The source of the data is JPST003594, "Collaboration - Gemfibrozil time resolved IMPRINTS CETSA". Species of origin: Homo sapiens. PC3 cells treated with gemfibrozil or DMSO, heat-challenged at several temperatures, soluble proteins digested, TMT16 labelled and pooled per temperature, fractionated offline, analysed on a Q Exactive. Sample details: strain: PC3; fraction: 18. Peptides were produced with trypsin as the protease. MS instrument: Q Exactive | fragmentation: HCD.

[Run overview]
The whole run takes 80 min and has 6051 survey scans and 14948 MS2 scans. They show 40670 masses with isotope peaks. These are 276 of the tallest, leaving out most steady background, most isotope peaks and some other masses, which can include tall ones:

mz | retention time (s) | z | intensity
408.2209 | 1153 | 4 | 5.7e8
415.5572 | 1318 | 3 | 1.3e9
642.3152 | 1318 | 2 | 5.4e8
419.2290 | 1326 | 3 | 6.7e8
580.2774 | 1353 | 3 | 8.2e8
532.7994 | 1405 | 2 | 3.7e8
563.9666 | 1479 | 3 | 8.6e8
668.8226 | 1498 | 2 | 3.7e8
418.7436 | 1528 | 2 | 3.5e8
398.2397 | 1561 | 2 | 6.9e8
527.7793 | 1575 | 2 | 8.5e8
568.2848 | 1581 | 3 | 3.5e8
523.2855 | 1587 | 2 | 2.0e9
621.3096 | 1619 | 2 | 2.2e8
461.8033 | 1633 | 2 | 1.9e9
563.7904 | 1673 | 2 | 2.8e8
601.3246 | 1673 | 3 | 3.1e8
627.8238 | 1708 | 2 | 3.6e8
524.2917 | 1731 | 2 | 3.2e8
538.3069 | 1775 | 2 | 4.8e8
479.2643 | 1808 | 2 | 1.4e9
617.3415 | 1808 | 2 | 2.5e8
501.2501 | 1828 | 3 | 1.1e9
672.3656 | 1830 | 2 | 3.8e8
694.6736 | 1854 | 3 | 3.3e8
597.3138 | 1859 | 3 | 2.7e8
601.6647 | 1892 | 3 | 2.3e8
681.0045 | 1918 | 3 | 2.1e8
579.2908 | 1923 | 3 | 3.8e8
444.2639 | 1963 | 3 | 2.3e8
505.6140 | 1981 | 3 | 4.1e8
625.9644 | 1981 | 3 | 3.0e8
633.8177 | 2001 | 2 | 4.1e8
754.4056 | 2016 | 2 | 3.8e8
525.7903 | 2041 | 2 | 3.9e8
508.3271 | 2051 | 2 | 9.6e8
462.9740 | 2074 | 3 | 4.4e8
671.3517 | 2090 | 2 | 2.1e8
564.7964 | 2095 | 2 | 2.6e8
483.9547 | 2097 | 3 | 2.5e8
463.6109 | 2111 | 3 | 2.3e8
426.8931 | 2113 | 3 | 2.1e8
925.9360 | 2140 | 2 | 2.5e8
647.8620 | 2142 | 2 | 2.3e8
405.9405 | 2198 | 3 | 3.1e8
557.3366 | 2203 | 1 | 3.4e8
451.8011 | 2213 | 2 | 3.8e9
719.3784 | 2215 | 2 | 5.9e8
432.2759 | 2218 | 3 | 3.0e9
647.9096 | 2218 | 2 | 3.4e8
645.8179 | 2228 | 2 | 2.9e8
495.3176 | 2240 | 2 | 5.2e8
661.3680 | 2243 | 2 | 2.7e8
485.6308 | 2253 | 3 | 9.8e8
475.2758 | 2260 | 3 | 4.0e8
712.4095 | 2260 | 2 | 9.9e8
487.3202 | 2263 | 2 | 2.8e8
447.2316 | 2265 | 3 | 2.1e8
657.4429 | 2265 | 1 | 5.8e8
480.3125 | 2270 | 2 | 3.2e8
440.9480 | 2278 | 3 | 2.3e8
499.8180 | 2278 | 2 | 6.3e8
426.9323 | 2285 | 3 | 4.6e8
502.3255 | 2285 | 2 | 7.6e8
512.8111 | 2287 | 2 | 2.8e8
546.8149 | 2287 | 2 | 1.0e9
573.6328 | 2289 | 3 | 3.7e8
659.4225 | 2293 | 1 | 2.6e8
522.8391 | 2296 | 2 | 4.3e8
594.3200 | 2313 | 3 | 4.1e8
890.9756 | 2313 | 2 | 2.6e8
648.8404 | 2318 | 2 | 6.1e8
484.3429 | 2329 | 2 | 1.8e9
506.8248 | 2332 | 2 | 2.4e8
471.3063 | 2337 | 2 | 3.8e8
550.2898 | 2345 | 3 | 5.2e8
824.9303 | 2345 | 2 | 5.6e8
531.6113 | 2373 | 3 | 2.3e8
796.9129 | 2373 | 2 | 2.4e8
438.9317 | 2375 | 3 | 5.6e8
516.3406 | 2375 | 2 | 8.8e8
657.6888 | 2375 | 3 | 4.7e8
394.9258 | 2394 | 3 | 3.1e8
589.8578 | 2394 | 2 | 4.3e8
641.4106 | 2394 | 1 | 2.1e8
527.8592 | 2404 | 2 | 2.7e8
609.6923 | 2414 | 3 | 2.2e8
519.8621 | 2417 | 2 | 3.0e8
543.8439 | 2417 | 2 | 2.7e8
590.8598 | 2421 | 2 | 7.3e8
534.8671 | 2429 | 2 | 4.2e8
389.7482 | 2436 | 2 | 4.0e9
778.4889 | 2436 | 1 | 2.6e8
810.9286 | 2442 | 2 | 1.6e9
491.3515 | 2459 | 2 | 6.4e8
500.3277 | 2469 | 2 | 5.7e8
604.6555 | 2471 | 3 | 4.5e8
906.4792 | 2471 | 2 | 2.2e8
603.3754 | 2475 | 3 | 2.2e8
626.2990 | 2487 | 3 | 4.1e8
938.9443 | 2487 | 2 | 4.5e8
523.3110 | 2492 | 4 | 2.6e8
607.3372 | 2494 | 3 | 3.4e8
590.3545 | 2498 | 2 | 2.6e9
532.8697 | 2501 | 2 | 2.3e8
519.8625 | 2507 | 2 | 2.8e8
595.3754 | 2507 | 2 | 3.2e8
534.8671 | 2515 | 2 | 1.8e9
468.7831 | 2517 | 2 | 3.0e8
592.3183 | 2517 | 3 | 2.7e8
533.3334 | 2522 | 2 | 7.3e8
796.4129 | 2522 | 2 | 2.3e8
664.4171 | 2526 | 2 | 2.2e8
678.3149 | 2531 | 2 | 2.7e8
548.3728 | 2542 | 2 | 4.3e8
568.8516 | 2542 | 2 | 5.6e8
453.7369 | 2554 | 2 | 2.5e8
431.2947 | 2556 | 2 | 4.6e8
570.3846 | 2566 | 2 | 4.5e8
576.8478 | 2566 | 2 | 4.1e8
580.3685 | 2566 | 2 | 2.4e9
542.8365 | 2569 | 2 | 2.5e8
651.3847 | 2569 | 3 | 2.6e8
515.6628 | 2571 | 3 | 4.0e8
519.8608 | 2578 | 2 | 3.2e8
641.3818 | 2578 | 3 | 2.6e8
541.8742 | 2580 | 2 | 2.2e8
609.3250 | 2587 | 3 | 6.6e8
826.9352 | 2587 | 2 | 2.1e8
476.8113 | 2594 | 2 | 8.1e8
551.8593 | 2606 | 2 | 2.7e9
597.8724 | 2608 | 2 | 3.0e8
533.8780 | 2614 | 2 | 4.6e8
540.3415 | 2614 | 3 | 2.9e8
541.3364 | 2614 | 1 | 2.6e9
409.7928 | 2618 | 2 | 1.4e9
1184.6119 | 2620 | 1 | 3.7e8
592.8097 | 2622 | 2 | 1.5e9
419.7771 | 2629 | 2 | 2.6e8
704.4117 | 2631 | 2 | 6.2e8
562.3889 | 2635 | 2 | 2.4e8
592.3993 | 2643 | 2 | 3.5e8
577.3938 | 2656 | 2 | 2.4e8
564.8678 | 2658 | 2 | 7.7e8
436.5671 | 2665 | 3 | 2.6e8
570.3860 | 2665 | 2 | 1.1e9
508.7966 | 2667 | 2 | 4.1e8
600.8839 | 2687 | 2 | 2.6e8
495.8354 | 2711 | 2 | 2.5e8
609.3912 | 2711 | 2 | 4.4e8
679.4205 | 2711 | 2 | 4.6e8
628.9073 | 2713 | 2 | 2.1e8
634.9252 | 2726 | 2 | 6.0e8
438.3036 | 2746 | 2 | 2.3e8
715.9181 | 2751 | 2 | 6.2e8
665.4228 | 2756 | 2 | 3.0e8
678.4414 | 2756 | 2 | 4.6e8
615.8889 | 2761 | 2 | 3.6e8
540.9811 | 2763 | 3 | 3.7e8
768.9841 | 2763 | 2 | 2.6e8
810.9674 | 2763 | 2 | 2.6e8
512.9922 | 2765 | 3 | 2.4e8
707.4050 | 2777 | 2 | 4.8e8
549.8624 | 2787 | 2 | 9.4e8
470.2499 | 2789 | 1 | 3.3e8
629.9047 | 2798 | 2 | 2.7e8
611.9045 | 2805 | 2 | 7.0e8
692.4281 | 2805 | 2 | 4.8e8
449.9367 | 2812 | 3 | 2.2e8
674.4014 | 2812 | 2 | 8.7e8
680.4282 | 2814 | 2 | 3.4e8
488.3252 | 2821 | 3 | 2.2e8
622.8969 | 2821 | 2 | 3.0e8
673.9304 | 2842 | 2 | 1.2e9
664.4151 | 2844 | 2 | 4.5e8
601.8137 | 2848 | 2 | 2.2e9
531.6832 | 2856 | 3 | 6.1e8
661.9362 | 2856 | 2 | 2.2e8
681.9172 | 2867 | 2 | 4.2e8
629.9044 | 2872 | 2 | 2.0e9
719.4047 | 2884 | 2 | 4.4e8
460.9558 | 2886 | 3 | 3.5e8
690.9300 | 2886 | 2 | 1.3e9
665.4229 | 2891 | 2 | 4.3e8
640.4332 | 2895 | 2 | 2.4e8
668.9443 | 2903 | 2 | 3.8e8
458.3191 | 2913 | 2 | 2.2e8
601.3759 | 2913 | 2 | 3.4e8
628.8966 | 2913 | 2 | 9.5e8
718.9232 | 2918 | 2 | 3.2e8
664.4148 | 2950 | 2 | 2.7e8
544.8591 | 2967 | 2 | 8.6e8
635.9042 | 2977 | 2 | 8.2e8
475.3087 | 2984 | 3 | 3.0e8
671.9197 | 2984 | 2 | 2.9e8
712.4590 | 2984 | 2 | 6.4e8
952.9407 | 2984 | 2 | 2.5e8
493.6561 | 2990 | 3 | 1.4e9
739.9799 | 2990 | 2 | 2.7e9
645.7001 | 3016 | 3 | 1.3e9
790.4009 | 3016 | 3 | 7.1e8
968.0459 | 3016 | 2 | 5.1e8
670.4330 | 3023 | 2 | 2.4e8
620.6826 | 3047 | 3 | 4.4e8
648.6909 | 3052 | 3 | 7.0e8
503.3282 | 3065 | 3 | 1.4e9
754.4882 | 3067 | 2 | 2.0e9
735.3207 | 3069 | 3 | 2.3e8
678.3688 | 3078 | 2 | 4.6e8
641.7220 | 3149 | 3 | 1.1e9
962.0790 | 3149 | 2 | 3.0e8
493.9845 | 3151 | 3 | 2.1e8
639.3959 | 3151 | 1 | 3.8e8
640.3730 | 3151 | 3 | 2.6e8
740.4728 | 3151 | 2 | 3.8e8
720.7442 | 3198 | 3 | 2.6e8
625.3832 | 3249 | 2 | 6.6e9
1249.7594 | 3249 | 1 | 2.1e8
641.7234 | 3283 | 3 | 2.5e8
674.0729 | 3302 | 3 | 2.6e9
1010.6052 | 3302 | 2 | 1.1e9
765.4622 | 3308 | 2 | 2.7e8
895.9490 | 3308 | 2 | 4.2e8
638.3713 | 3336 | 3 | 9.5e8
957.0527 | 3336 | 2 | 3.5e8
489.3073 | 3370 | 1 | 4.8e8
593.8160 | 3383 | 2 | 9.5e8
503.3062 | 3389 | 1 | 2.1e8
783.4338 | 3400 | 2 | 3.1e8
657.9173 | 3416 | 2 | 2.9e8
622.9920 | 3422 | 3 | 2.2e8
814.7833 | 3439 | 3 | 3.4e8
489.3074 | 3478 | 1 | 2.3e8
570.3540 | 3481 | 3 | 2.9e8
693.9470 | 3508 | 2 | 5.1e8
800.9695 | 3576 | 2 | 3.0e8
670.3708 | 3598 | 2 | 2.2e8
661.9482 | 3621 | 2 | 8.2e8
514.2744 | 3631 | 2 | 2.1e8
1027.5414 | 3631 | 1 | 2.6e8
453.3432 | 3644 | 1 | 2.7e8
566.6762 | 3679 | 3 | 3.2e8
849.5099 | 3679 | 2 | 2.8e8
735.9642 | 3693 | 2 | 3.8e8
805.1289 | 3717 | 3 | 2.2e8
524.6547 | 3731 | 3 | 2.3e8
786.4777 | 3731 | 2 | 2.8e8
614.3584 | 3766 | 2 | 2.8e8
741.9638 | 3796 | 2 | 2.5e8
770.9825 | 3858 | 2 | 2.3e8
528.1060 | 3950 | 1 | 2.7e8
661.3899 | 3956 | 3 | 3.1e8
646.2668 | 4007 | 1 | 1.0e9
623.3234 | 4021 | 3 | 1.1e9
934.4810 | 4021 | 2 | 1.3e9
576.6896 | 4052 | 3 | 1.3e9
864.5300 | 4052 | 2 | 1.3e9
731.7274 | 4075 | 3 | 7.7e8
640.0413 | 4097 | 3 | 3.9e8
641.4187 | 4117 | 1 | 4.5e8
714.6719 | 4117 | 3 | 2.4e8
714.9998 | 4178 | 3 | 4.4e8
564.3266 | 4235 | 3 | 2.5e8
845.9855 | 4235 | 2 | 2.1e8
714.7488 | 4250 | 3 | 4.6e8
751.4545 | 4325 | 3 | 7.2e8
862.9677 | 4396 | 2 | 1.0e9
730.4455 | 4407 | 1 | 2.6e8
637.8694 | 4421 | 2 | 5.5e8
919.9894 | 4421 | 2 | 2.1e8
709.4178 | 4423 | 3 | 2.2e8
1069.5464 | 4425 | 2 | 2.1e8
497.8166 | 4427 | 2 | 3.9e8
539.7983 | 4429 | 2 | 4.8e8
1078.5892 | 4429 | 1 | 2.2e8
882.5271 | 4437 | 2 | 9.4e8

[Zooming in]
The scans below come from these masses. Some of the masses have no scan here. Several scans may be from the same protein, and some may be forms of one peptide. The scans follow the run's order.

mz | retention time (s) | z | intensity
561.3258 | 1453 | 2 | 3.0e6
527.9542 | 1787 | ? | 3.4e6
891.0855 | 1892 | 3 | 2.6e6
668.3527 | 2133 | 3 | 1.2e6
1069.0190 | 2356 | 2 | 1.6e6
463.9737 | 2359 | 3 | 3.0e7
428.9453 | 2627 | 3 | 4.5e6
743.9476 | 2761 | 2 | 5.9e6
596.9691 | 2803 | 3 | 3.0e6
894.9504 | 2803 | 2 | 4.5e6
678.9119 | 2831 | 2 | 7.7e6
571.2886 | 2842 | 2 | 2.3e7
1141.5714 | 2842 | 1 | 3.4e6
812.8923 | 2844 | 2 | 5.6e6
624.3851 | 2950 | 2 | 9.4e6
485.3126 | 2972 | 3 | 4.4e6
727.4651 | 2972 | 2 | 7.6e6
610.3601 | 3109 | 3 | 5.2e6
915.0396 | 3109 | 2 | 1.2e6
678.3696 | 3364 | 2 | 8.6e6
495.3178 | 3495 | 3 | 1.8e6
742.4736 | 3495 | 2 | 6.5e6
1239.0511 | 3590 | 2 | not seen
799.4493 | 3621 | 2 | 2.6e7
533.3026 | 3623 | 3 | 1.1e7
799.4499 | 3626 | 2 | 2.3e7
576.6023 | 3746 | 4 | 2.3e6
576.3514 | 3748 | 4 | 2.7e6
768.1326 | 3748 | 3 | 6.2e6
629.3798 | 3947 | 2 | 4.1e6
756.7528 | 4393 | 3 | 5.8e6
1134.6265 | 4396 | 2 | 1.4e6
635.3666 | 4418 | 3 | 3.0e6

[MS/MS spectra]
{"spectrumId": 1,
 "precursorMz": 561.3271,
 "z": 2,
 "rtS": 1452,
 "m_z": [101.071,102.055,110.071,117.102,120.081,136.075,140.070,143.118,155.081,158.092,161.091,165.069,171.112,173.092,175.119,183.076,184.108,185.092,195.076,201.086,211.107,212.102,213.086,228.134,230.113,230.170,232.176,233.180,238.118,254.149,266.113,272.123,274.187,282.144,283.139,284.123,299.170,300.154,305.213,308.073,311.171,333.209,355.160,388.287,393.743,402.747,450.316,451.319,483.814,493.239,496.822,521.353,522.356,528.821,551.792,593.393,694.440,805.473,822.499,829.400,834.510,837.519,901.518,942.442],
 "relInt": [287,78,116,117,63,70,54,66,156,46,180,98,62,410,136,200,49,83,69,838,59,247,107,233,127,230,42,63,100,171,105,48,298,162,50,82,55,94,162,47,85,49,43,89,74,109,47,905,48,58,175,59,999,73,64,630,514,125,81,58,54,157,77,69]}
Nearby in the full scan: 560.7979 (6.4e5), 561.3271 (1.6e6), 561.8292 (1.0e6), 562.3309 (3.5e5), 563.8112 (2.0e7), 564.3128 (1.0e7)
Top candidate: EAVQTAAK[TMTpro] [0.99]
Annotation: 451.319 [y1], 522.356 [y2], 593.393 [y3], 694.440 [y4], 822.499 [y5], 201.086 [b2], 300.154 [b3], 805.473 [y5-NH3], 402.747 [y5-H2O 2+], 183.076 [b2-H2O], 282.144 [b3-H2O], 102.055 [a1], 173.092 [a2], 143.118 [AV-CO internal], 171.112 [AV internal], 212.102 [QT-H2O internal], 228.134 [VQ internal], 230.113 [QT internal], 299.170 [AVQ internal], 101.071 [imm Q], 305.213 [whole tag]

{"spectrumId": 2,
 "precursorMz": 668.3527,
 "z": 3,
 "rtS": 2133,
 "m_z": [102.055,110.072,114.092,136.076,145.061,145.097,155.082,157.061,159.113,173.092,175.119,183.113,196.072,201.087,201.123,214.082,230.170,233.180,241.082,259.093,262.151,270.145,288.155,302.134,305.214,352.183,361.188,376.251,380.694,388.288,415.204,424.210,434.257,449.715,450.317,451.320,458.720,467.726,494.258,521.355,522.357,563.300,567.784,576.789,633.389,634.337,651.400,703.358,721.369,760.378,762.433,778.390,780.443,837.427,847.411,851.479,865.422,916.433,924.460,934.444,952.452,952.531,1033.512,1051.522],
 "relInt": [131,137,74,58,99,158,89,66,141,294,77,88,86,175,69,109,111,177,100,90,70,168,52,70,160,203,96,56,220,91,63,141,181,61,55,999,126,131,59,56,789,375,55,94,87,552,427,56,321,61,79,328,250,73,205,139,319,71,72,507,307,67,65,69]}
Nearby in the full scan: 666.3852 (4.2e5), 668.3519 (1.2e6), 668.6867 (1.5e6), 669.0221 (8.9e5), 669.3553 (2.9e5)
Top candidate: [TMTpro]-EEASGSSVTAEEAK[TMTpro] [0.99]
Annotation: 451.320 [y1], 522.357 [y2], 651.400 [y3], 780.443 [y4], 851.479 [y5], 952.531 [y6], 434.257 [b1], 563.300 [b2], 634.337 [b3], 721.369 [b4], 778.390 [b5], 865.422 [b6], 952.452 [b7], 1051.522 [b8], 633.389 [y3-H2O], 762.433 [y4-H2O], 703.358 [b4-H2O], 760.378 [b5-H2O], 847.411 [b6-H2O], 934.444 [b7-H2O], 1033.512 [b8-H2O], 837.427 [a6], 924.460 [a7], 145.061 [SG internal], 145.097 [TA-CO internal], 155.082 [TA-H2O internal], 173.092 [TA internal], 183.113 [VT-H2O internal], 201.087 [EA internal], 201.123 [VT internal], 241.082 [EE-H2O internal], 259.093 [EE internal], 270.145 [SVT-H2O internal], 288.155 [SVT internal], 302.134 [TAE internal], 102.055 [imm E], 305.214 [whole tag]

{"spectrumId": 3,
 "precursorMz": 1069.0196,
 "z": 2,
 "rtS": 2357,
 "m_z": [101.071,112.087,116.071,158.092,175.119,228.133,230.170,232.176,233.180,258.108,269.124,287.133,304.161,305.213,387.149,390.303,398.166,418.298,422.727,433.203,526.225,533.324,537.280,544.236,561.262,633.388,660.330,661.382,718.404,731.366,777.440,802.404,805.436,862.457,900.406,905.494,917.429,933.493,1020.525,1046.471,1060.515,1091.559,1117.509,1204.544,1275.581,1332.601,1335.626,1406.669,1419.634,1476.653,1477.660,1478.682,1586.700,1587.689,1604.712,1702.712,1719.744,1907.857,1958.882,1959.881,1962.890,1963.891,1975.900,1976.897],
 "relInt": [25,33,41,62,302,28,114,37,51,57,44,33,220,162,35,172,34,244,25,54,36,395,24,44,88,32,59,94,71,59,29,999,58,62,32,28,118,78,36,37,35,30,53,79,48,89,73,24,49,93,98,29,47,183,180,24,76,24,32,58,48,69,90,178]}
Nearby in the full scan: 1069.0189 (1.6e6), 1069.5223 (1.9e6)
Top candidate: [TMTpro]-LDQGSGASAEDAAVQEER [0.99]
Annotation: 175.119 [y1], 304.161 [y2], 433.203 [y3], 561.262 [y4], 660.330 [y5], 731.366 [y6], 802.404 [y7], 917.429 [y8], 1046.471 [y9], 1117.509 [y10], 1204.544 [y11], 1275.581 [y12], 1332.601 [y13], 1419.634 [y14], 1476.653 [y15], 1604.712 [y16], 1719.744 [y17], 418.298 [b1], 533.324 [b2], 661.382 [b3], 718.404 [b4], 805.436 [b5], 862.457 [b6], 933.493 [b7], 1020.525 [b8], 1091.559 [b9], 1335.626 [b11], 1406.669 [b12], 158.092 [y1-NH3], 287.133 [y2-NH3], 544.236 [y4-NH3], 900.406 [y8-NH3], 1586.700 [y16-H2O], 1587.689 [y16-NH3], 1702.712 [y17-NH3], 390.303 [a1], 633.388 [a3], 777.440 [a5], 905.494 [a7], 228.133 [VQ internal], 258.108 [QE internal], 387.149 [QEE internal], 101.071 [imm Q], 112.087 [imm R-NH3], 305.213 [whole tag], 1477.660 [y15 isotope]

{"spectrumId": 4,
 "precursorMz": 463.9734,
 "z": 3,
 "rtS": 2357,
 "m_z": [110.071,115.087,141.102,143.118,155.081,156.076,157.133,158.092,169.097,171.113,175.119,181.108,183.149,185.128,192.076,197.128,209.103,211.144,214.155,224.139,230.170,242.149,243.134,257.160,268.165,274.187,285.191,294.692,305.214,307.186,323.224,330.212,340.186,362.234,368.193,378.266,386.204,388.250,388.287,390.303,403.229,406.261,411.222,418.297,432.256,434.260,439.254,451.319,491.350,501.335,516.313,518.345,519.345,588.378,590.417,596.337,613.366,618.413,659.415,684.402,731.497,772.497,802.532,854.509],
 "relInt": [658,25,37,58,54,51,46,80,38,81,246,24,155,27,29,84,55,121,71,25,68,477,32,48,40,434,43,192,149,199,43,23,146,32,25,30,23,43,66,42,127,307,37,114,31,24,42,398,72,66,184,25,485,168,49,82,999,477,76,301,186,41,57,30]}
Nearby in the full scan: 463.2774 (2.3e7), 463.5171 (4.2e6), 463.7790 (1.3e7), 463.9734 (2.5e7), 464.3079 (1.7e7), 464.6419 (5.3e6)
Top candidate: [TMTpro]-TIVLAHK[TMTpro] [0.99]
Annotation: 451.319 [y1], 588.378 [y2], 294.692 [y2 2+], 659.415 [y3], 330.212 [y3 2+], 772.497 [y4], 406.261 [b1], 519.345 [b2], 618.413 [b3], 731.497 [b4], 802.532 [b5], 501.335 [b2-H2O], 378.266 [a1], 491.350 [a2], 590.417 [a3], 110.071 [imm H], 305.214 [whole tag]

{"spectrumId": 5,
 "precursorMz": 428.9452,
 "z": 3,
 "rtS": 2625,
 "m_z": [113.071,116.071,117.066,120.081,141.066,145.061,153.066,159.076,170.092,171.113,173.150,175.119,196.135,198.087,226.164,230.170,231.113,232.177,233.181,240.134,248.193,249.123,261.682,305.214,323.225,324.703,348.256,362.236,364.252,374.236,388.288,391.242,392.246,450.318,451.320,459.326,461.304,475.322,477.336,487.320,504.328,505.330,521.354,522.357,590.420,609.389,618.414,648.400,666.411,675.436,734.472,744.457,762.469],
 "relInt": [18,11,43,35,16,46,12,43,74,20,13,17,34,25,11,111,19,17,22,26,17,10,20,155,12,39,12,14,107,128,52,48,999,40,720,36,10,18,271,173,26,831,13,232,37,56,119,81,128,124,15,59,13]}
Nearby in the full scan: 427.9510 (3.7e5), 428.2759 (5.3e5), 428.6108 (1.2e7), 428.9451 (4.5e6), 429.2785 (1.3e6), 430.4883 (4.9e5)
Top candidate: [TMTpro]-ISIGSAK[TMTpro] isolated at M+1 [0.65]; else other [0.35]
Annotation: 451.320 [y1], 226.164 [y1 2+], 522.357 [y2], 261.682 [y2 2+], 609.389 [y3], 666.411 [y4], 505.330 [b2], 618.414 [b3], 675.436 [b4], 762.469 [b5], 648.400 [y4-H2O], 324.703 [y4-H2O 2+], 487.320 [b2-H2O], 744.457 [b5-H2O], 477.336 [a2], 590.420 [a3], 734.472 [a5], 117.066 [GS-CO internal], 141.066 [SA-H2O internal], 145.061 [GS internal], 159.076 [SA internal], 171.113 [IG internal], 305.214 [whole tag]

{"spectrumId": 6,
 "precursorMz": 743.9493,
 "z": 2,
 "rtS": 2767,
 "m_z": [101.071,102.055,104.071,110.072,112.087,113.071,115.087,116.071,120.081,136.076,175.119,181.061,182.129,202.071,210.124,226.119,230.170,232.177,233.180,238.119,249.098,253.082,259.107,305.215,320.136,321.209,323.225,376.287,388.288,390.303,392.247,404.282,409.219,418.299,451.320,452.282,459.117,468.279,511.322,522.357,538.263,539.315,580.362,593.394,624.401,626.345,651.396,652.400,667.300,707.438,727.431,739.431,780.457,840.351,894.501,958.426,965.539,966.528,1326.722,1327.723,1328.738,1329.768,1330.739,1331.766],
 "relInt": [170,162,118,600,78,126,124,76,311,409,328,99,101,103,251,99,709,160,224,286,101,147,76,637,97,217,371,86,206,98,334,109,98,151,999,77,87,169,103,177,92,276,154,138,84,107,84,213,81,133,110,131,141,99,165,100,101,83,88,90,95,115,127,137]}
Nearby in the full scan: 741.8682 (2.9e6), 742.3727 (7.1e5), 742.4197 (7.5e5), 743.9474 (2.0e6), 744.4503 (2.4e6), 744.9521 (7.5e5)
Top candidate: [TMTpro]-SFLQNAAK[TMTpro] [0.99]
Annotation: 451.320 [y1], 522.357 [y2], 593.394 [y3], 707.438 [y4], 392.247 [b1], 539.315 [b2], 652.400 [b3], 780.457 [b4], 894.501 [b5], 965.539 [b6], 511.322 [a2], 624.401 [a3], 101.071 [imm Q], 120.081 [imm F], 305.215 [whole tag]

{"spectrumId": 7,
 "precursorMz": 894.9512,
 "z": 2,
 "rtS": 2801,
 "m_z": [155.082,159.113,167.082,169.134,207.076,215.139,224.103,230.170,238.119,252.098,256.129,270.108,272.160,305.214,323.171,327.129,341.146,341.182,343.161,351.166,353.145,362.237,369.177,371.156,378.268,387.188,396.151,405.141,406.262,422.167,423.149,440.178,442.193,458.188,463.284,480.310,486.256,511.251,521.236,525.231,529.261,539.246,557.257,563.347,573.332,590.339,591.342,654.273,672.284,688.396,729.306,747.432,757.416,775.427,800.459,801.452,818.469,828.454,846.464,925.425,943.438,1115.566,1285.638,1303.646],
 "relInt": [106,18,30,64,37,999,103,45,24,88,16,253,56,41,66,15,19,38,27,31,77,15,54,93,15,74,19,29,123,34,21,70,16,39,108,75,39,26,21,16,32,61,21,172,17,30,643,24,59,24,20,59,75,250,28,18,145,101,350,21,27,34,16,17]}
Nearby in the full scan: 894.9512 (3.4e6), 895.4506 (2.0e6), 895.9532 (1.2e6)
Top candidate: [TMTpro]-TGQPSAPGDTSVN[Deamidated]GPV [0.99]
Annotation: 215.139 [y2], 272.160 [y3], 387.188 [y4], 486.256 [y5], 943.438 [y10], 406.262 [b1], 463.284 [b2], 591.342 [b3], 688.396 [b4], 775.427 [b5], 846.464 [b6], 1115.566 [b9], 1303.646 [b11], 369.177 [y4-H2O], 925.425 [y10-H2O], 573.332 [b3-H2O], 757.416 [b5-H2O], 828.454 [b6-H2O], 1285.638 [b11-H2O], 378.268 [a1], 563.347 [a3], 747.432 [a5], 818.469 [a6], 155.082 [PG internal], 238.119 [PSA-H2O internal], 256.129 [PSA internal], 270.108 [PGD internal], 341.146 [APGD internal], 371.156 [PGDT internal], 458.188 [PGDTS internal], 525.231 [PSAPGD internal], 557.257 [PGDTSV internal], 305.214 [whole tag]

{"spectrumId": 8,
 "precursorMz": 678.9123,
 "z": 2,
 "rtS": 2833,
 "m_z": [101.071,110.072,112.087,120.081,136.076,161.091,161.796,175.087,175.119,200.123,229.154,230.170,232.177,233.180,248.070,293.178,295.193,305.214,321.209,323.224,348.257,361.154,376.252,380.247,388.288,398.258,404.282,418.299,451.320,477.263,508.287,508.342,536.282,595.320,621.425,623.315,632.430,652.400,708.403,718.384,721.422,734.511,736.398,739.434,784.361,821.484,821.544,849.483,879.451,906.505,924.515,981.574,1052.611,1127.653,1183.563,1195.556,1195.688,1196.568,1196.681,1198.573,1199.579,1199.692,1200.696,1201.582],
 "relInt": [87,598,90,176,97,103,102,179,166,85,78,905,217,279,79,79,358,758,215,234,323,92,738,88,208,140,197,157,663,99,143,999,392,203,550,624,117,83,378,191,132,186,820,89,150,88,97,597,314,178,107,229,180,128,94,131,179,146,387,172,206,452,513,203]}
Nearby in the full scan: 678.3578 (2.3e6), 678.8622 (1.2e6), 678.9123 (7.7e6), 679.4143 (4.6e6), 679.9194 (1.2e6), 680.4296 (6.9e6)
Top candidate: [TMTpro]-AC[Carbamidomethyl]SLLGK[TMTpro] [0.99]
Annotation: 451.320 [y1], 508.342 [y2], 621.425 [y3], 734.511 [y4], 821.544 [y5], 981.574 [y6], 376.252 [b1], 536.282 [b2], 623.315 [b3], 736.398 [b4], 849.483 [b5], 906.505 [b6], 718.384 [b4-H2O], 348.257 [a1], 508.287 [a2], 595.320 [a3], 708.403 [a4], 821.484 [a5], 248.070 [C[Carbamidomethyl]S internal], 361.154 [C[Carbamidomethyl]SL internal], 305.214 [whole tag]

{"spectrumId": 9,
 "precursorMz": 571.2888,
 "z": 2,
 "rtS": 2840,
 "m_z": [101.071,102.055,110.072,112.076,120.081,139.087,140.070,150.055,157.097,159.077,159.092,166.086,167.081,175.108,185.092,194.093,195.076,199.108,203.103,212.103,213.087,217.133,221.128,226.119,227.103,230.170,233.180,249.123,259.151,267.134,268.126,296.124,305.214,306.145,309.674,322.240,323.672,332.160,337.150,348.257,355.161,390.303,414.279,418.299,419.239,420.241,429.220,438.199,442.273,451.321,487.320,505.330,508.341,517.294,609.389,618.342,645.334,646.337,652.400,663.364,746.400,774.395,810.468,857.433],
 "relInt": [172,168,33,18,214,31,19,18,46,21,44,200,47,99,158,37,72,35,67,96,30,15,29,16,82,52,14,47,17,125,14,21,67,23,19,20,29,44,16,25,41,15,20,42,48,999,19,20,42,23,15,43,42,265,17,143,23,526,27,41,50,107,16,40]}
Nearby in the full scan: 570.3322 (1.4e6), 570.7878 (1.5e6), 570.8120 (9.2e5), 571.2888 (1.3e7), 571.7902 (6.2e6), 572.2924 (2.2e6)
Top candidate: [TMTpro]-DPEQTTF [0.98]
Annotation: 166.086 [y1], 267.134 [y2], 420.241 [b1], 517.294 [b2], 646.337 [b3], 774.395 [b4], 249.123 [y2-H2O], 857.433 [b5-H2O], 618.342 [a3], 746.400 [a4], 175.108 [TT-CO internal], 185.092 [TT-H2O internal], 199.108 [PE-CO internal], 203.103 [TT internal], 227.103 [PE internal], 337.150 [PEQ-H2O internal], 355.161 [PEQ internal], 101.071 [imm Q], 102.055 [imm E], 120.081 [imm F], 305.214 [whole tag]

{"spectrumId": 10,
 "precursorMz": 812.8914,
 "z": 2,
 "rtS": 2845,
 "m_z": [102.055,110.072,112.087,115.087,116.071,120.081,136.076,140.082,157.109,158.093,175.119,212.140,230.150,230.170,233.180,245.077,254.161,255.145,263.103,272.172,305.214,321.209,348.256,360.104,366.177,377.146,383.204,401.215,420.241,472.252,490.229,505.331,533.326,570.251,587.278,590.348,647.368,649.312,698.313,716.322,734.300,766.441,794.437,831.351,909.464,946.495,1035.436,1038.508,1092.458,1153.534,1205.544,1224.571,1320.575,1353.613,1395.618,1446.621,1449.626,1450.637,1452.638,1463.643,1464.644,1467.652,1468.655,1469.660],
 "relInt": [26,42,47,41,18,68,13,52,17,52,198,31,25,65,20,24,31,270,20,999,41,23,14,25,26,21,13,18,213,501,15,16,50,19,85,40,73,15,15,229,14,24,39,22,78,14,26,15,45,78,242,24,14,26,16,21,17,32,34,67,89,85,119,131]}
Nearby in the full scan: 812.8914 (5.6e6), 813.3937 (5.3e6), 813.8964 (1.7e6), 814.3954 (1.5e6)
Top candidate: [TMTpro]-DLGGFDEDAEPR [0.99]
Annotation: 175.119 [y1], 272.172 [y2], 401.215 [y3], 472.252 [y4], 587.278 [y5], 716.322 [y6], 831.351 [y7], 1035.436 [y9], 1092.458 [y10], 1205.544 [y11], 420.241 [b1], 533.326 [b2], 590.348 [b3], 647.368 [b4], 794.437 [b5], 909.464 [b6], 1038.508 [b7], 1153.534 [b8], 1224.571 [b9], 1353.613 [b10], 157.109 [y1-H2O], 158.093 [y1-NH3], 254.161 [y2-H2O], 255.145 [y2-NH3], 383.204 [y3-H2O], 570.251 [y5-NH3], 698.313 [y6-H2O], 505.331 [a2], 766.441 [a5], 245.077 [DE internal], 263.103 [FD internal], 360.104 [DED internal], 377.146 [GGFD internal], 102.055 [imm E], 112.087 [imm R-NH3], 120.081 [imm F], 305.214 [whole tag]

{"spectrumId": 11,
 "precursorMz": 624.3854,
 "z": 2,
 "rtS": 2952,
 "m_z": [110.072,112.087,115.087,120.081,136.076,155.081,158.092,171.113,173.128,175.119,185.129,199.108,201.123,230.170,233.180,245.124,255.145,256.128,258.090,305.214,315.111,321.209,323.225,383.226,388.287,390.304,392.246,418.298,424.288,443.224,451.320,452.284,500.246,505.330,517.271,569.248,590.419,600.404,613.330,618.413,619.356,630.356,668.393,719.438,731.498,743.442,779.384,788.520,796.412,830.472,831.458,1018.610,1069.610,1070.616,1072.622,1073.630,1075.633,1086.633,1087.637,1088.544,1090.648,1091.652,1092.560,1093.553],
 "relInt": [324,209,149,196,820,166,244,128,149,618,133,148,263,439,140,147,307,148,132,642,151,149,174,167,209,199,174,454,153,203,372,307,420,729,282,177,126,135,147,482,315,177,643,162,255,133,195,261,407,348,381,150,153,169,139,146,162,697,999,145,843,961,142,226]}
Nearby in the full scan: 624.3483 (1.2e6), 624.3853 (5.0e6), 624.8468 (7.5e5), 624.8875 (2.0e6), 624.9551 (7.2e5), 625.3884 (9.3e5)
Top candidate: [TMTpro]-LSIIGPTSR [0.99]
Annotation: 175.119 [y1], 517.271 [y5], 630.356 [y6], 743.442 [y7], 830.472 [y8], 418.298 [b1], 505.330 [b2], 618.413 [b3], 731.498 [b4], 788.520 [b5], 158.092 [y1-NH3], 245.124 [y2-NH3], 443.224 [y4-NH3], 500.246 [y5-NH3], 613.330 [y6-NH3], 600.404 [b3-H2O], 390.304 [a1], 590.419 [a3], 256.128 [GPT internal], 112.087 [imm R-NH3], 305.214 [whole tag]

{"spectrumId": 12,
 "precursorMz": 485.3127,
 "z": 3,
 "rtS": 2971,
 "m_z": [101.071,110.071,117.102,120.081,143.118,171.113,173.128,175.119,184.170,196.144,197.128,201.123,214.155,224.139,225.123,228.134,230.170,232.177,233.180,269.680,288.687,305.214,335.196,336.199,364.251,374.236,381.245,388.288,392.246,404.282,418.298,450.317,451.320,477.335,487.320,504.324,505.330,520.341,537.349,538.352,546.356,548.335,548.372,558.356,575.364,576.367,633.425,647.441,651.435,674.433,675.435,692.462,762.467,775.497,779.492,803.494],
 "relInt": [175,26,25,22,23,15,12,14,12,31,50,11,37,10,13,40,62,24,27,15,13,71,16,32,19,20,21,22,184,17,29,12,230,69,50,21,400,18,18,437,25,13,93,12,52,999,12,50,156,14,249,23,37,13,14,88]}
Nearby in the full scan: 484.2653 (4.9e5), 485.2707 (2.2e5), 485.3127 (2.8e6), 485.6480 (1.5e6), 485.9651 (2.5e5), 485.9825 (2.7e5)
Top candidate: [TMTpro]-SLAVQLSK[TMTpro] [0.99]
Annotation: 451.320 [y1], 538.352 [y2], 269.680 [y2 2+], 651.435 [y3], 779.492 [y4], 392.246 [b1], 505.330 [b2], 576.367 [b3], 675.435 [b4], 803.494 [b5], 520.341 [y2-H2O], 633.425 [y3-H2O], 762.467 [y4-NH3], 381.245 [y4-H2O 2+], 487.320 [b2-H2O], 558.356 [b3-H2O], 364.251 [a1], 477.335 [a2], 548.372 [a3], 647.441 [a4], 775.497 [a5], 143.118 [AV-CO internal], 171.113 [AV internal], 173.128 [LS-CO internal], 201.123 [LS internal], 228.134 [VQ internal], 101.071 [imm Q], 305.214 [whole tag]

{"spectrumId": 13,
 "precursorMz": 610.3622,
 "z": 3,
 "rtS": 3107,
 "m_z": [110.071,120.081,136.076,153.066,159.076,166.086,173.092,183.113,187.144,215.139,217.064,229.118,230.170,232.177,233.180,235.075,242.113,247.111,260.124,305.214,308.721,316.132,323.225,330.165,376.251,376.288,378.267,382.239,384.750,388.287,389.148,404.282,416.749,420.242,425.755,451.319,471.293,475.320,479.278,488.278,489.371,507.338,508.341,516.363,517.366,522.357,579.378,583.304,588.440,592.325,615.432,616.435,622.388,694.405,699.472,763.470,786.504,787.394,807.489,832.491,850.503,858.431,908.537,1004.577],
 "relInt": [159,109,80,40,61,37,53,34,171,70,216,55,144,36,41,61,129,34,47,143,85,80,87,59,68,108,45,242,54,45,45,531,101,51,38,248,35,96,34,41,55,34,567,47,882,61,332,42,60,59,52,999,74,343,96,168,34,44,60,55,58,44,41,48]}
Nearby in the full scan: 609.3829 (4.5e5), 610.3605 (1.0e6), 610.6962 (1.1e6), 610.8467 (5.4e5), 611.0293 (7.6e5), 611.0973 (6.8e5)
Top candidate: [TMTpro]-VIVM[Oxidation]SATLDAGK[TMTpro] [0.99]
Annotation: 451.319 [y1], 508.341 [y2], 579.378 [y3], 694.405 [y4], 807.489 [y5], 908.537 [y6], 404.282 [b1], 517.366 [b2], 616.435 [b3], 763.470 [b4], 850.503 [b5], 699.472 [b4-CH4SO], 786.504 [b5-CH4SO], 832.491 [b5-H2O], 1004.577 [b7-H2O], 376.288 [a1], 489.371 [a2], 588.440 [a3], 159.076 [SA internal], 173.092 [AT internal], 187.144 [TL-CO internal], 215.139 [TL internal], 217.064 [M[Oxidation]S-H2O internal], 229.118 [LD internal], 235.075 [M[Oxidation]S internal], 242.113 [SAT-H2O internal], 247.111 [VM[Oxidation] internal], 260.124 [SAT internal], 330.165 [TLD internal], 305.214 [whole tag]

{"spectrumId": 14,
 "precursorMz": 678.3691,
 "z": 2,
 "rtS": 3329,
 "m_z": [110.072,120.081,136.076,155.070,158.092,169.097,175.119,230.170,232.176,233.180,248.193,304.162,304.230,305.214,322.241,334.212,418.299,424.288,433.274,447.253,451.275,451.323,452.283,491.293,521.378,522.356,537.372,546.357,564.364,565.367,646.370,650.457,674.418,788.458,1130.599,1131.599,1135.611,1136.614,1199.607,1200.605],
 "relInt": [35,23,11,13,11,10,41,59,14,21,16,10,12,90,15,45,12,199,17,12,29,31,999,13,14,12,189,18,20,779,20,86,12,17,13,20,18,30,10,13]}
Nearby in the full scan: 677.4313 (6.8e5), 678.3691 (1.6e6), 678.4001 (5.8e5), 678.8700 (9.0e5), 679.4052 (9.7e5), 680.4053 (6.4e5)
Top candidate: no peptide assigned

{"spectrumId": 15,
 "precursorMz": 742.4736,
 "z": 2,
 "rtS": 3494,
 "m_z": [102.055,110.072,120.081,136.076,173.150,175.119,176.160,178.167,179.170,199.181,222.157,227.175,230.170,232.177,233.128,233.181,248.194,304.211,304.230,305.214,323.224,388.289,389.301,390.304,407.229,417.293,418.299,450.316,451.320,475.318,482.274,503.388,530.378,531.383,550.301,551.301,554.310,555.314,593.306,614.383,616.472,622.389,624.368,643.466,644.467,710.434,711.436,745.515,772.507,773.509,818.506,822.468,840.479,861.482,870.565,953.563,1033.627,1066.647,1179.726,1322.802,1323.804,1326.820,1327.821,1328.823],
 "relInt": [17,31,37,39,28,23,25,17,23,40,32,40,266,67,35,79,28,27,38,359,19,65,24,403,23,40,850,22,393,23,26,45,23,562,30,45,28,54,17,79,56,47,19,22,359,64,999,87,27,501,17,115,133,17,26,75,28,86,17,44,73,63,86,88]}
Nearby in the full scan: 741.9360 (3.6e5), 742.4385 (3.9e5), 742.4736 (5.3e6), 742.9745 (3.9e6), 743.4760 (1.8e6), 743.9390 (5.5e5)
Top candidate: [TMTpro]-LLLEPYK[TMTpro] [0.98]
Annotation: 451.320 [y1], 614.383 [y2], 711.436 [y3], 840.479 [y4], 953.563 [y5], 1066.647 [y6], 418.299 [b1], 531.383 [b2], 644.467 [b3], 773.509 [b4], 870.565 [b5], 1033.627 [b6], 822.468 [y4-H2O], 390.304 [a1], 503.388 [a2], 616.472 [a3], 745.515 [a4], 199.181 [LL-CO internal], 227.175 [LL internal], 102.055 [imm E], 136.076 [imm Y], 305.214 [whole tag]

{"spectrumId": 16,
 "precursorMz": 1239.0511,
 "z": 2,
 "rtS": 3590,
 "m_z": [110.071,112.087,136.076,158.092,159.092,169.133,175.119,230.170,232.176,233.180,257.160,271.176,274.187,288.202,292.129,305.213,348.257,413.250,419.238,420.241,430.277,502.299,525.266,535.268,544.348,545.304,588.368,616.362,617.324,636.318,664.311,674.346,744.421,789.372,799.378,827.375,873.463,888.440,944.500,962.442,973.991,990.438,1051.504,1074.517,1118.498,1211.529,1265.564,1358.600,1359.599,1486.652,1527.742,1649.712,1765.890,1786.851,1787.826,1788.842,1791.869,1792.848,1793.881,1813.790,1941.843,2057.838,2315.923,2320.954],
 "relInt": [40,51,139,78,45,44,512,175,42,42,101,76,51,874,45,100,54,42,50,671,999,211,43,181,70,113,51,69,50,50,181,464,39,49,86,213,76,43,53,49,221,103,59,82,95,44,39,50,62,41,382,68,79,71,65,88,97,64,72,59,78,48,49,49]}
Top candidate: unassigned

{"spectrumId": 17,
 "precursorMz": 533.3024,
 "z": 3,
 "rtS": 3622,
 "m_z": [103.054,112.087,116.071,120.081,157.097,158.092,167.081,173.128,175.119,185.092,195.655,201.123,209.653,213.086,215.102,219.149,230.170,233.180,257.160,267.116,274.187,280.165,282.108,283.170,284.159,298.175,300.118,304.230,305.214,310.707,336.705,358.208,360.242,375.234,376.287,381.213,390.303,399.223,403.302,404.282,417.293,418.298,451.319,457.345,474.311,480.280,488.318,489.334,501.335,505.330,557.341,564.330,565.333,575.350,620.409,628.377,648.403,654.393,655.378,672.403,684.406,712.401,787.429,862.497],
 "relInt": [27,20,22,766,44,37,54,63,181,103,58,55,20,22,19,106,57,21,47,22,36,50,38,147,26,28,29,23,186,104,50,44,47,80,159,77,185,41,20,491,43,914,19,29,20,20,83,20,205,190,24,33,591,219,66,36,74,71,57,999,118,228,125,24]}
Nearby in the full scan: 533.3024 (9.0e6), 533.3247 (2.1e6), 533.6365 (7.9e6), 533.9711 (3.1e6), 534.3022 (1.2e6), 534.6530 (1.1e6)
Top candidate: [TMTpro]-IM[Oxidation]FVDPSLTVR [0.99]
Annotation: 175.119 [y1], 274.187 [y2], 375.234 [y3], 488.318 [y4], 575.350 [y5], 672.403 [y6], 336.705 [y6 2+], 787.429 [y7], 418.298 [b1], 565.333 [b2], 712.401 [b3], 158.092 [y1-NH3], 257.160 [y2-NH3], 358.208 [y3-NH3], 557.341 [y5-H2O], 654.393 [y6-H2O], 655.378 [y6-NH3], 501.335 [b2-CH4SO], 648.403 [b3-CH4SO], 862.497 [b5-CH4SO], 390.303 [a1], 684.406 [a3], 157.097 [PS-CO internal], 167.081 [PS-H2O internal], 173.128 [SL-CO internal], 185.092 [PS internal], 201.123 [SL internal], 213.086 [DP internal], 215.102 [VD internal], 280.165 [PSL-H2O internal], 282.108 [DPS-H2O internal], 298.175 [PSL internal], 300.118 [DPS internal], 399.223 [PSLT internal], 112.087 [imm R-NH3], 120.081 [imm F], 305.214 [whole tag]

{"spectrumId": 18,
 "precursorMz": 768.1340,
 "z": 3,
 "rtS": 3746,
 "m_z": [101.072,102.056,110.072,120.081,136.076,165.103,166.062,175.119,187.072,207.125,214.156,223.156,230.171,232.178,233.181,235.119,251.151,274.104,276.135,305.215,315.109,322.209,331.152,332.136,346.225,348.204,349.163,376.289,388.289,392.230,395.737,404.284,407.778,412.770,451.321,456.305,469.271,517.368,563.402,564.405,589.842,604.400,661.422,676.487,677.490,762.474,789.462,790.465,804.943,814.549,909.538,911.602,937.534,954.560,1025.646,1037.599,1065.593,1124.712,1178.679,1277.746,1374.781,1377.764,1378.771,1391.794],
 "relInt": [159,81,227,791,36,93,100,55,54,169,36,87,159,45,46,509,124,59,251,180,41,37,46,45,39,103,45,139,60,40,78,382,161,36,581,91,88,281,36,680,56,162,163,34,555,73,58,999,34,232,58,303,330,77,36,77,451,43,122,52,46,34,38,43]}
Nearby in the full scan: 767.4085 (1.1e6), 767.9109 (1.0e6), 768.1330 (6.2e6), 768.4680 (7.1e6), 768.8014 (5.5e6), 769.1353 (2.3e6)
Top candidate: [TMTpro]-VLSGEFQIVNPHLLK[TMTpro] [0.99]
Annotation: 451.321 [y1], 564.405 [y2], 677.490 [y3], 814.549 [y4], 407.778 [y4 2+], 911.602 [y5], 456.305 [y5 2+], 1025.646 [y6], 1124.712 [y7], 404.284 [b1], 517.368 [b2], 604.400 [b3], 661.422 [b4], 790.465 [b5], 937.534 [b6], 1065.593 [b7], 1178.679 [b8], 1277.746 [b9], 1391.794 [b10], 804.943 [b12-NH3 2+], 376.289 [a1], 762.474 [a5], 909.538 [a6], 1037.599 [a7], 187.072 [GE internal], 207.125 [PH-CO internal], 223.156 [HL-CO internal], 235.119 [PH internal], 251.151 [HL internal], 274.104 [SGE internal], 276.135 [FQ internal], 348.204 [PHL internal], 349.163 [NPH internal], 101.072 [imm Q], 102.056 [imm E], 110.072 [imm H], 120.081 [imm F], 305.215 [whole tag]

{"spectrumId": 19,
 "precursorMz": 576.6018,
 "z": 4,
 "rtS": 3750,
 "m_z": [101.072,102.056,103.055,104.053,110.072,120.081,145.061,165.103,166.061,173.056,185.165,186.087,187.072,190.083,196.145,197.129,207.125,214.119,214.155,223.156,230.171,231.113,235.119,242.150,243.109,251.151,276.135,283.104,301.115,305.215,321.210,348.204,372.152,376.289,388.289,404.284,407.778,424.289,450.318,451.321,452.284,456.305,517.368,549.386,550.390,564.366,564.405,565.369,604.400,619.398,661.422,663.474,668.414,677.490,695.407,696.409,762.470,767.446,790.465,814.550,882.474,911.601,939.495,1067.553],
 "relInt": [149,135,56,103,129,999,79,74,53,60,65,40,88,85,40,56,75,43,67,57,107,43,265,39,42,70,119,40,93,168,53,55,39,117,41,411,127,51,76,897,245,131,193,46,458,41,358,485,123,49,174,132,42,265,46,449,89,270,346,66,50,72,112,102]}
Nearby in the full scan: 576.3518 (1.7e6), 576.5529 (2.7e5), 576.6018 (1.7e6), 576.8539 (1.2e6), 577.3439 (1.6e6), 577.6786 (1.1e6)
Top candidate: [TMTpro]-VLSGEFQIVNPHLLK[TMTpro] isolated at M+1 [0.99]
Annotation: 451.321 [y1], 564.405 [y2], 677.490 [y3], 814.550 [y4], 407.778 [y4 2+], 911.601 [y5], 456.305 [y5 2+], 619.398 [y8 2+], 404.284 [b1], 517.368 [b2], 604.400 [b3], 661.422 [b4], 790.465 [b5], 376.289 [a1], 762.470 [a5], 145.061 [SG internal], 187.072 [GE internal], 207.125 [PH-CO internal], 214.119 [VN internal], 214.155 [QI-CO internal], 223.156 [HL-CO internal], 235.119 [PH internal], 242.150 [QI internal], 251.151 [HL internal], 276.135 [FQ internal], 348.204 [PHL internal], 101.072 [imm Q], 102.056 [imm E], 110.072 [imm H], 120.081 [imm F], 305.215 [whole tag]

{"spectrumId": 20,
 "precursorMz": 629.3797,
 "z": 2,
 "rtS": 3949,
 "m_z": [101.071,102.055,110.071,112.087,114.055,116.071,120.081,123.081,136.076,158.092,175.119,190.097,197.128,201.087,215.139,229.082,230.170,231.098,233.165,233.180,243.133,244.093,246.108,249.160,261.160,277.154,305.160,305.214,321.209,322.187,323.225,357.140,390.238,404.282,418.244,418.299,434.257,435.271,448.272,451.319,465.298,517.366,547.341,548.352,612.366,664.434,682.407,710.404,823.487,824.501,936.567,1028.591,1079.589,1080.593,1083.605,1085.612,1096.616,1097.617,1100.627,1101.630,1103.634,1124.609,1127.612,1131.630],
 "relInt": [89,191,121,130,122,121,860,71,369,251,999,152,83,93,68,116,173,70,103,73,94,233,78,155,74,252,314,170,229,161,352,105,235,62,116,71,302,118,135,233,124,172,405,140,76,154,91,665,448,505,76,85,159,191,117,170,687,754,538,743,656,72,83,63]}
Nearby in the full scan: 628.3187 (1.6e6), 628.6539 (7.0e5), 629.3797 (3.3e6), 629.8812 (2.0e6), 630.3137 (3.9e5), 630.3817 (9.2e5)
Top candidate: [TMTpro]-ELYLLFR [0.99]
Annotation: 175.119 [y1], 322.187 [y2], 435.271 [y3], 548.352 [y4], 824.501 [y6], 434.257 [b1], 547.341 [b2], 710.404 [b3], 823.487 [b4], 936.567 [b5], 158.092 [y1-NH3], 305.160 [y2-NH3], 418.244 [y3-NH3], 682.407 [a3], 390.238 [LYL internal], 102.055 [imm E], 112.087 [imm R-NH3], 120.081 [imm F], 136.076 [imm Y], 305.214 [whole tag]

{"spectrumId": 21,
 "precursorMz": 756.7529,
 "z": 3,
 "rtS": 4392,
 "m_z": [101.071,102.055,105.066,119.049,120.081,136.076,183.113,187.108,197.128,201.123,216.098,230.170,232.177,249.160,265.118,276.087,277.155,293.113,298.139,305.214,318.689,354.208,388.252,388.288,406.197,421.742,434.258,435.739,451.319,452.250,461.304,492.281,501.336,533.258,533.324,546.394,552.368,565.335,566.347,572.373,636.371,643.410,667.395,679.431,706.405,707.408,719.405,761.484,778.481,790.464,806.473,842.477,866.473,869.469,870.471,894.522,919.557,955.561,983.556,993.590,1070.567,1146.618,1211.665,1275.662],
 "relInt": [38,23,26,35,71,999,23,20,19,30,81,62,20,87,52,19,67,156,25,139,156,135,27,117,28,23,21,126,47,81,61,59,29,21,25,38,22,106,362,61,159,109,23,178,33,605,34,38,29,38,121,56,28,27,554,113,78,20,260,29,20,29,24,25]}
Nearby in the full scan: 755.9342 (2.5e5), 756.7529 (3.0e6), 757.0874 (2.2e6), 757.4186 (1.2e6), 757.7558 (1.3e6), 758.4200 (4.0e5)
Top candidate: [TMTpro]-M[Oxidation]LAAYLYEVSQLK[TMTpro]D [0.99]
Annotation: 566.347 [y2], 679.431 [y3], 894.522 [y5], 993.590 [y6], 452.250 [b1], 565.335 [b2], 636.371 [b3], 707.408 [b4], 870.471 [b5], 983.556 [b6], 1146.618 [b7], 1275.662 [b8], 790.464 [y4-NH3], 501.336 [b2-CH4SO], 572.373 [b3-CH4SO], 643.410 [b4-CH4SO], 806.473 [b5-CH4SO], 919.557 [b6-CH4SO], 1211.665 [b8-CH4SO], 842.477 [a5], 955.561 [a6], 187.108 [VS internal], 216.098 [SQ internal], 249.160 [YL-CO internal], 265.118 [YE-CO internal], 277.155 [YL internal], 293.113 [YE internal], 406.197 [LYE internal], 546.394 [LK[TMTpro] internal], 761.484 [SQLK[TMTpro] internal], 101.071 [imm Q], 102.055 [imm E], 136.076 [imm Y], 305.214 [whole tag]
Apparently also in the isolation window: [TMTpro]-EVWFFGLQYQDTK[TMTpro] (3+, m/z 757.08): 451.319 [y1], 533.324 [b2], 552.368 [y2], 667.395 [y3], 719.405 [b3], 866.473 [b4], 1070.567 [b6]

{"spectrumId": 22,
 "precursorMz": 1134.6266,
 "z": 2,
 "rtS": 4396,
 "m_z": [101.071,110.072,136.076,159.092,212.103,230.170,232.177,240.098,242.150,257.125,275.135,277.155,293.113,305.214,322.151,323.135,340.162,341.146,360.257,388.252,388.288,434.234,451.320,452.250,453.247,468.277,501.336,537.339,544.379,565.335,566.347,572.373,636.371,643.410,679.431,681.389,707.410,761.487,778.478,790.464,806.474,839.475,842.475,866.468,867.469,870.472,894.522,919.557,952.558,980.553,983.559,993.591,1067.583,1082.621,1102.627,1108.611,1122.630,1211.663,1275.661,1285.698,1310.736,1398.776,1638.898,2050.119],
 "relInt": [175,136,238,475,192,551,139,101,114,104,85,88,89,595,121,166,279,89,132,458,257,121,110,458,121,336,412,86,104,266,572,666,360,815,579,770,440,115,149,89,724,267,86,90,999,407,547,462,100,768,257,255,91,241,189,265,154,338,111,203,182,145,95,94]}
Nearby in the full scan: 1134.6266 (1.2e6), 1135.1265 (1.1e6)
Same neutral mass as scan 21, at another charge and at about the same time. The peaks in common include scan 21's b4, b5, b6, b8, y2, y3, y5 and y6.
Top candidate: [TMTpro]-M[Oxidation]LAAYLYEVSQLK[TMTpro]D [0.99]
Annotation: 566.347 [y2], 679.431 [y3], 894.522 [y5], 993.591 [y6], 1122.630 [y7], 1285.698 [y8], 1398.776 [y9], 452.250 [b1], 565.335 [b2], 636.371 [b3], 707.410 [b4], 870.472 [b5], 983.559 [b6], 1275.661 [b8], 790.464 [y4-NH3], 501.336 [b2-CH4SO], 572.373 [b3-CH4SO], 643.410 [b4-CH4SO], 806.474 [b5-CH4SO], 919.557 [b6-CH4SO], 1082.621 [b7-CH4SO], 1211.663 [b8-CH4SO], 1310.736 [b9-CH4SO], 1638.898 [b12-CH4SO], 537.339 [a2], 842.475 [a5], 1102.627 [precursor-CH4SO 2+], 761.487 [SQLK[TMTpro] internal], 101.071 [imm Q], 136.076 [imm Y], 305.214 [whole tag]

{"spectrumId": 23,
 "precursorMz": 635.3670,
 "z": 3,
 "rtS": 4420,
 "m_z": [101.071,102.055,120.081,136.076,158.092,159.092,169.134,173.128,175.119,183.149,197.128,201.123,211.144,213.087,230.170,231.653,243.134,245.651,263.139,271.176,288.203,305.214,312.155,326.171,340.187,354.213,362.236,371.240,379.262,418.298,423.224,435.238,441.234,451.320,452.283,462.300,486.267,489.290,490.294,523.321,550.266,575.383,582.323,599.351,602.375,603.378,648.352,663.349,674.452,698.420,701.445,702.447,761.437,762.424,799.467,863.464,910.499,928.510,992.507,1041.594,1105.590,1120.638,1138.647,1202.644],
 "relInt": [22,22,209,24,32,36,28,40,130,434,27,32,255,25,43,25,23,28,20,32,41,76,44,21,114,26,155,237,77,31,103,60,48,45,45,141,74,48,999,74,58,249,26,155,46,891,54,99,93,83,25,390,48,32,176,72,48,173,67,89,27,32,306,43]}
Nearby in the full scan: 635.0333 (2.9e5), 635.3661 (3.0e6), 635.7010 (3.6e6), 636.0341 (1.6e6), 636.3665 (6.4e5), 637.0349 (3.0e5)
Top candidate: [TMTpro]-GQLVPLETVLDM[Oxidation]LR [0.99]
Annotation: 175.119 [y1], 288.203 [y2], 435.238 [y3], 550.266 [y4], 663.349 [y5], 762.424 [y6], 863.464 [y7], 992.507 [y8], 1105.590 [y9], 1202.644 [y10], 362.236 [b1], 490.294 [b2], 603.378 [b3], 702.447 [b4], 158.092 [y1-NH3], 271.176 [y2-NH3], 371.240 [y3-CH4SO], 486.267 [y4-CH4SO], 599.351 [y5-CH4SO], 698.420 [y6-CH4SO], 799.467 [y7-CH4SO], 928.510 [y8-CH4SO], 1041.594 [y9-CH4SO], 1138.647 [y10-CH4SO], 462.300 [a2], 575.383 [a3], 674.452 [a4], 169.134 [VP-CO internal], 173.128 [TV-CO internal], 183.149 [PL-CO internal], 197.128 [VP internal], 201.123 [TV internal], 211.144 [PL internal], 243.134 [LE internal], 340.187 [PLE internal], 441.234 [PLET internal], 101.071 [imm Q], 102.055 [imm E], 305.214 [whole tag]

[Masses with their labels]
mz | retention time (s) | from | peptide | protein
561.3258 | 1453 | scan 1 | EAVQTAAK[TMTpro] | DNPEP
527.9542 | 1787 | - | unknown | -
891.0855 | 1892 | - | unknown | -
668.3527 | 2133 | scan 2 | [TMTpro]-EEASGSSVTAEEAK[TMTpro] | XRCC5
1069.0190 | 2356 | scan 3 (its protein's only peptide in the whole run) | [TMTpro]-LDQGSGASAEDAAVQEER | PLIN4 (rests on one peptide)
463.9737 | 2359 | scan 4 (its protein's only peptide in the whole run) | [TMTpro]-TIVLAHK[TMTpro] | MAT2A (rests on one peptide)
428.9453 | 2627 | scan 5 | [TMTpro]-ISIGSAK[TMTpro] isolated at M+1 (uncertain) | -
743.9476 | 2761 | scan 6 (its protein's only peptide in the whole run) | [TMTpro]-SFLQNAAK[TMTpro] | UBA6 (rests on one peptide)
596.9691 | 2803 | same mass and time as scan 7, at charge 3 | [TMTpro]-TGQPSAPGDTSVN[Deamidated]GPV | PPP6R3
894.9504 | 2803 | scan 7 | [TMTpro]-TGQPSAPGDTSVN[Deamidated]GPV | PPP6R3
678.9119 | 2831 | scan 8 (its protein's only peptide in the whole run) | [TMTpro]-AC[Carbamidomethyl]SLLGK[TMTpro] | DARS2 (rests on one peptide)
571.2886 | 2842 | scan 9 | [TMTpro]-DPEQTTF | GET3
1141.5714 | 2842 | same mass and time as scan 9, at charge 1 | [TMTpro]-DPEQTTF | GET3
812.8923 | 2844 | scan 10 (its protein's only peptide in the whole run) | [TMTpro]-DLGGFDEDAEPR | SDF4 (rests on one peptide)
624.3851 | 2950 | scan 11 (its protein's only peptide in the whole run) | [TMTpro]-LSIIGPTSR | MAP3K2 (rests on one peptide)
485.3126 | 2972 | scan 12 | [TMTpro]-SLAVQLSK[TMTpro] | GET3
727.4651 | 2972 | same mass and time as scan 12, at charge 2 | [TMTpro]-SLAVQLSK[TMTpro] | GET3
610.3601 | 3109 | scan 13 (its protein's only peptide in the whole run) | [TMTpro]-VIVM[Oxidation]SATLDAGK[TMTpro] | DHX15 (rests on one peptide)
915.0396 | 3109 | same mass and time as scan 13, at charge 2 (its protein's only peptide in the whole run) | [TMTpro]-VIVM[Oxidation]SATLDAGK[TMTpro] | DHX15 (rests on one peptide)
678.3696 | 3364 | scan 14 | unknown | -
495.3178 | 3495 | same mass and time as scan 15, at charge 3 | [TMTpro]-LLLEPYK[TMTpro] | GET3 (or a close relative)
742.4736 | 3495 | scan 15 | [TMTpro]-LLLEPYK[TMTpro] | GET3 (or a close relative)
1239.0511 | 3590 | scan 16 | unknown | -
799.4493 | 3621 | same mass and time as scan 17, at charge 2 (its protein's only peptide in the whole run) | [TMTpro]-IM[Oxidation]FVDPSLTVR | AGR2 (or a close relative) (rests on one peptide)
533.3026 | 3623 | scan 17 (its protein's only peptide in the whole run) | [TMTpro]-IM[Oxidation]FVDPSLTVR | AGR2 (or a close relative) (rests on one peptide)
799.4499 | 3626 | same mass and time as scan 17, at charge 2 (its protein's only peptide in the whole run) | [TMTpro]-IM[Oxidation]FVDPSLTVR | AGR2 (or a close relative) (rests on one peptide)
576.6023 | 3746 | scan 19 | [TMTpro]-VLSGEFQIVNPHLLK[TMTpro] isolated at M+1 | RRM1
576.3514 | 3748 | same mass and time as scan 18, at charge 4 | [TMTpro]-VLSGEFQIVNPHLLK[TMTpro] | RRM1
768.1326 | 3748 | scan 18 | [TMTpro]-VLSGEFQIVNPHLLK[TMTpro] | RRM1
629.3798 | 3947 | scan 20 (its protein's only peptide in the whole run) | [TMTpro]-ELYLLFR | RBPMS (or a close relative) (rests on one peptide)
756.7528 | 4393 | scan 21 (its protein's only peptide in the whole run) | [TMTpro]-M[Oxidation]LAAYLYEVSQLK[TMTpro]D | CNDP2 (rests on one peptide)
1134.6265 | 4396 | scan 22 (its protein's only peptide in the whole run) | [TMTpro]-M[Oxidation]LAAYLYEVSQLK[TMTpro]D | CNDP2 (rests on one peptide)
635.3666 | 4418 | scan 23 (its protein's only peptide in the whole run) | [TMTpro]-GQLVPLETVLDM[Oxidation]LR | AK1 (rests on one peptide)

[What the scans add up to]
- Scans 9, 12 and 15: 3 peptides of ATPase GET3 (GET3, O43681). These scans cover residues 56-63, 238-244 and 337-343 of its 348 residues. 1 of the peptides could also come from a close relative.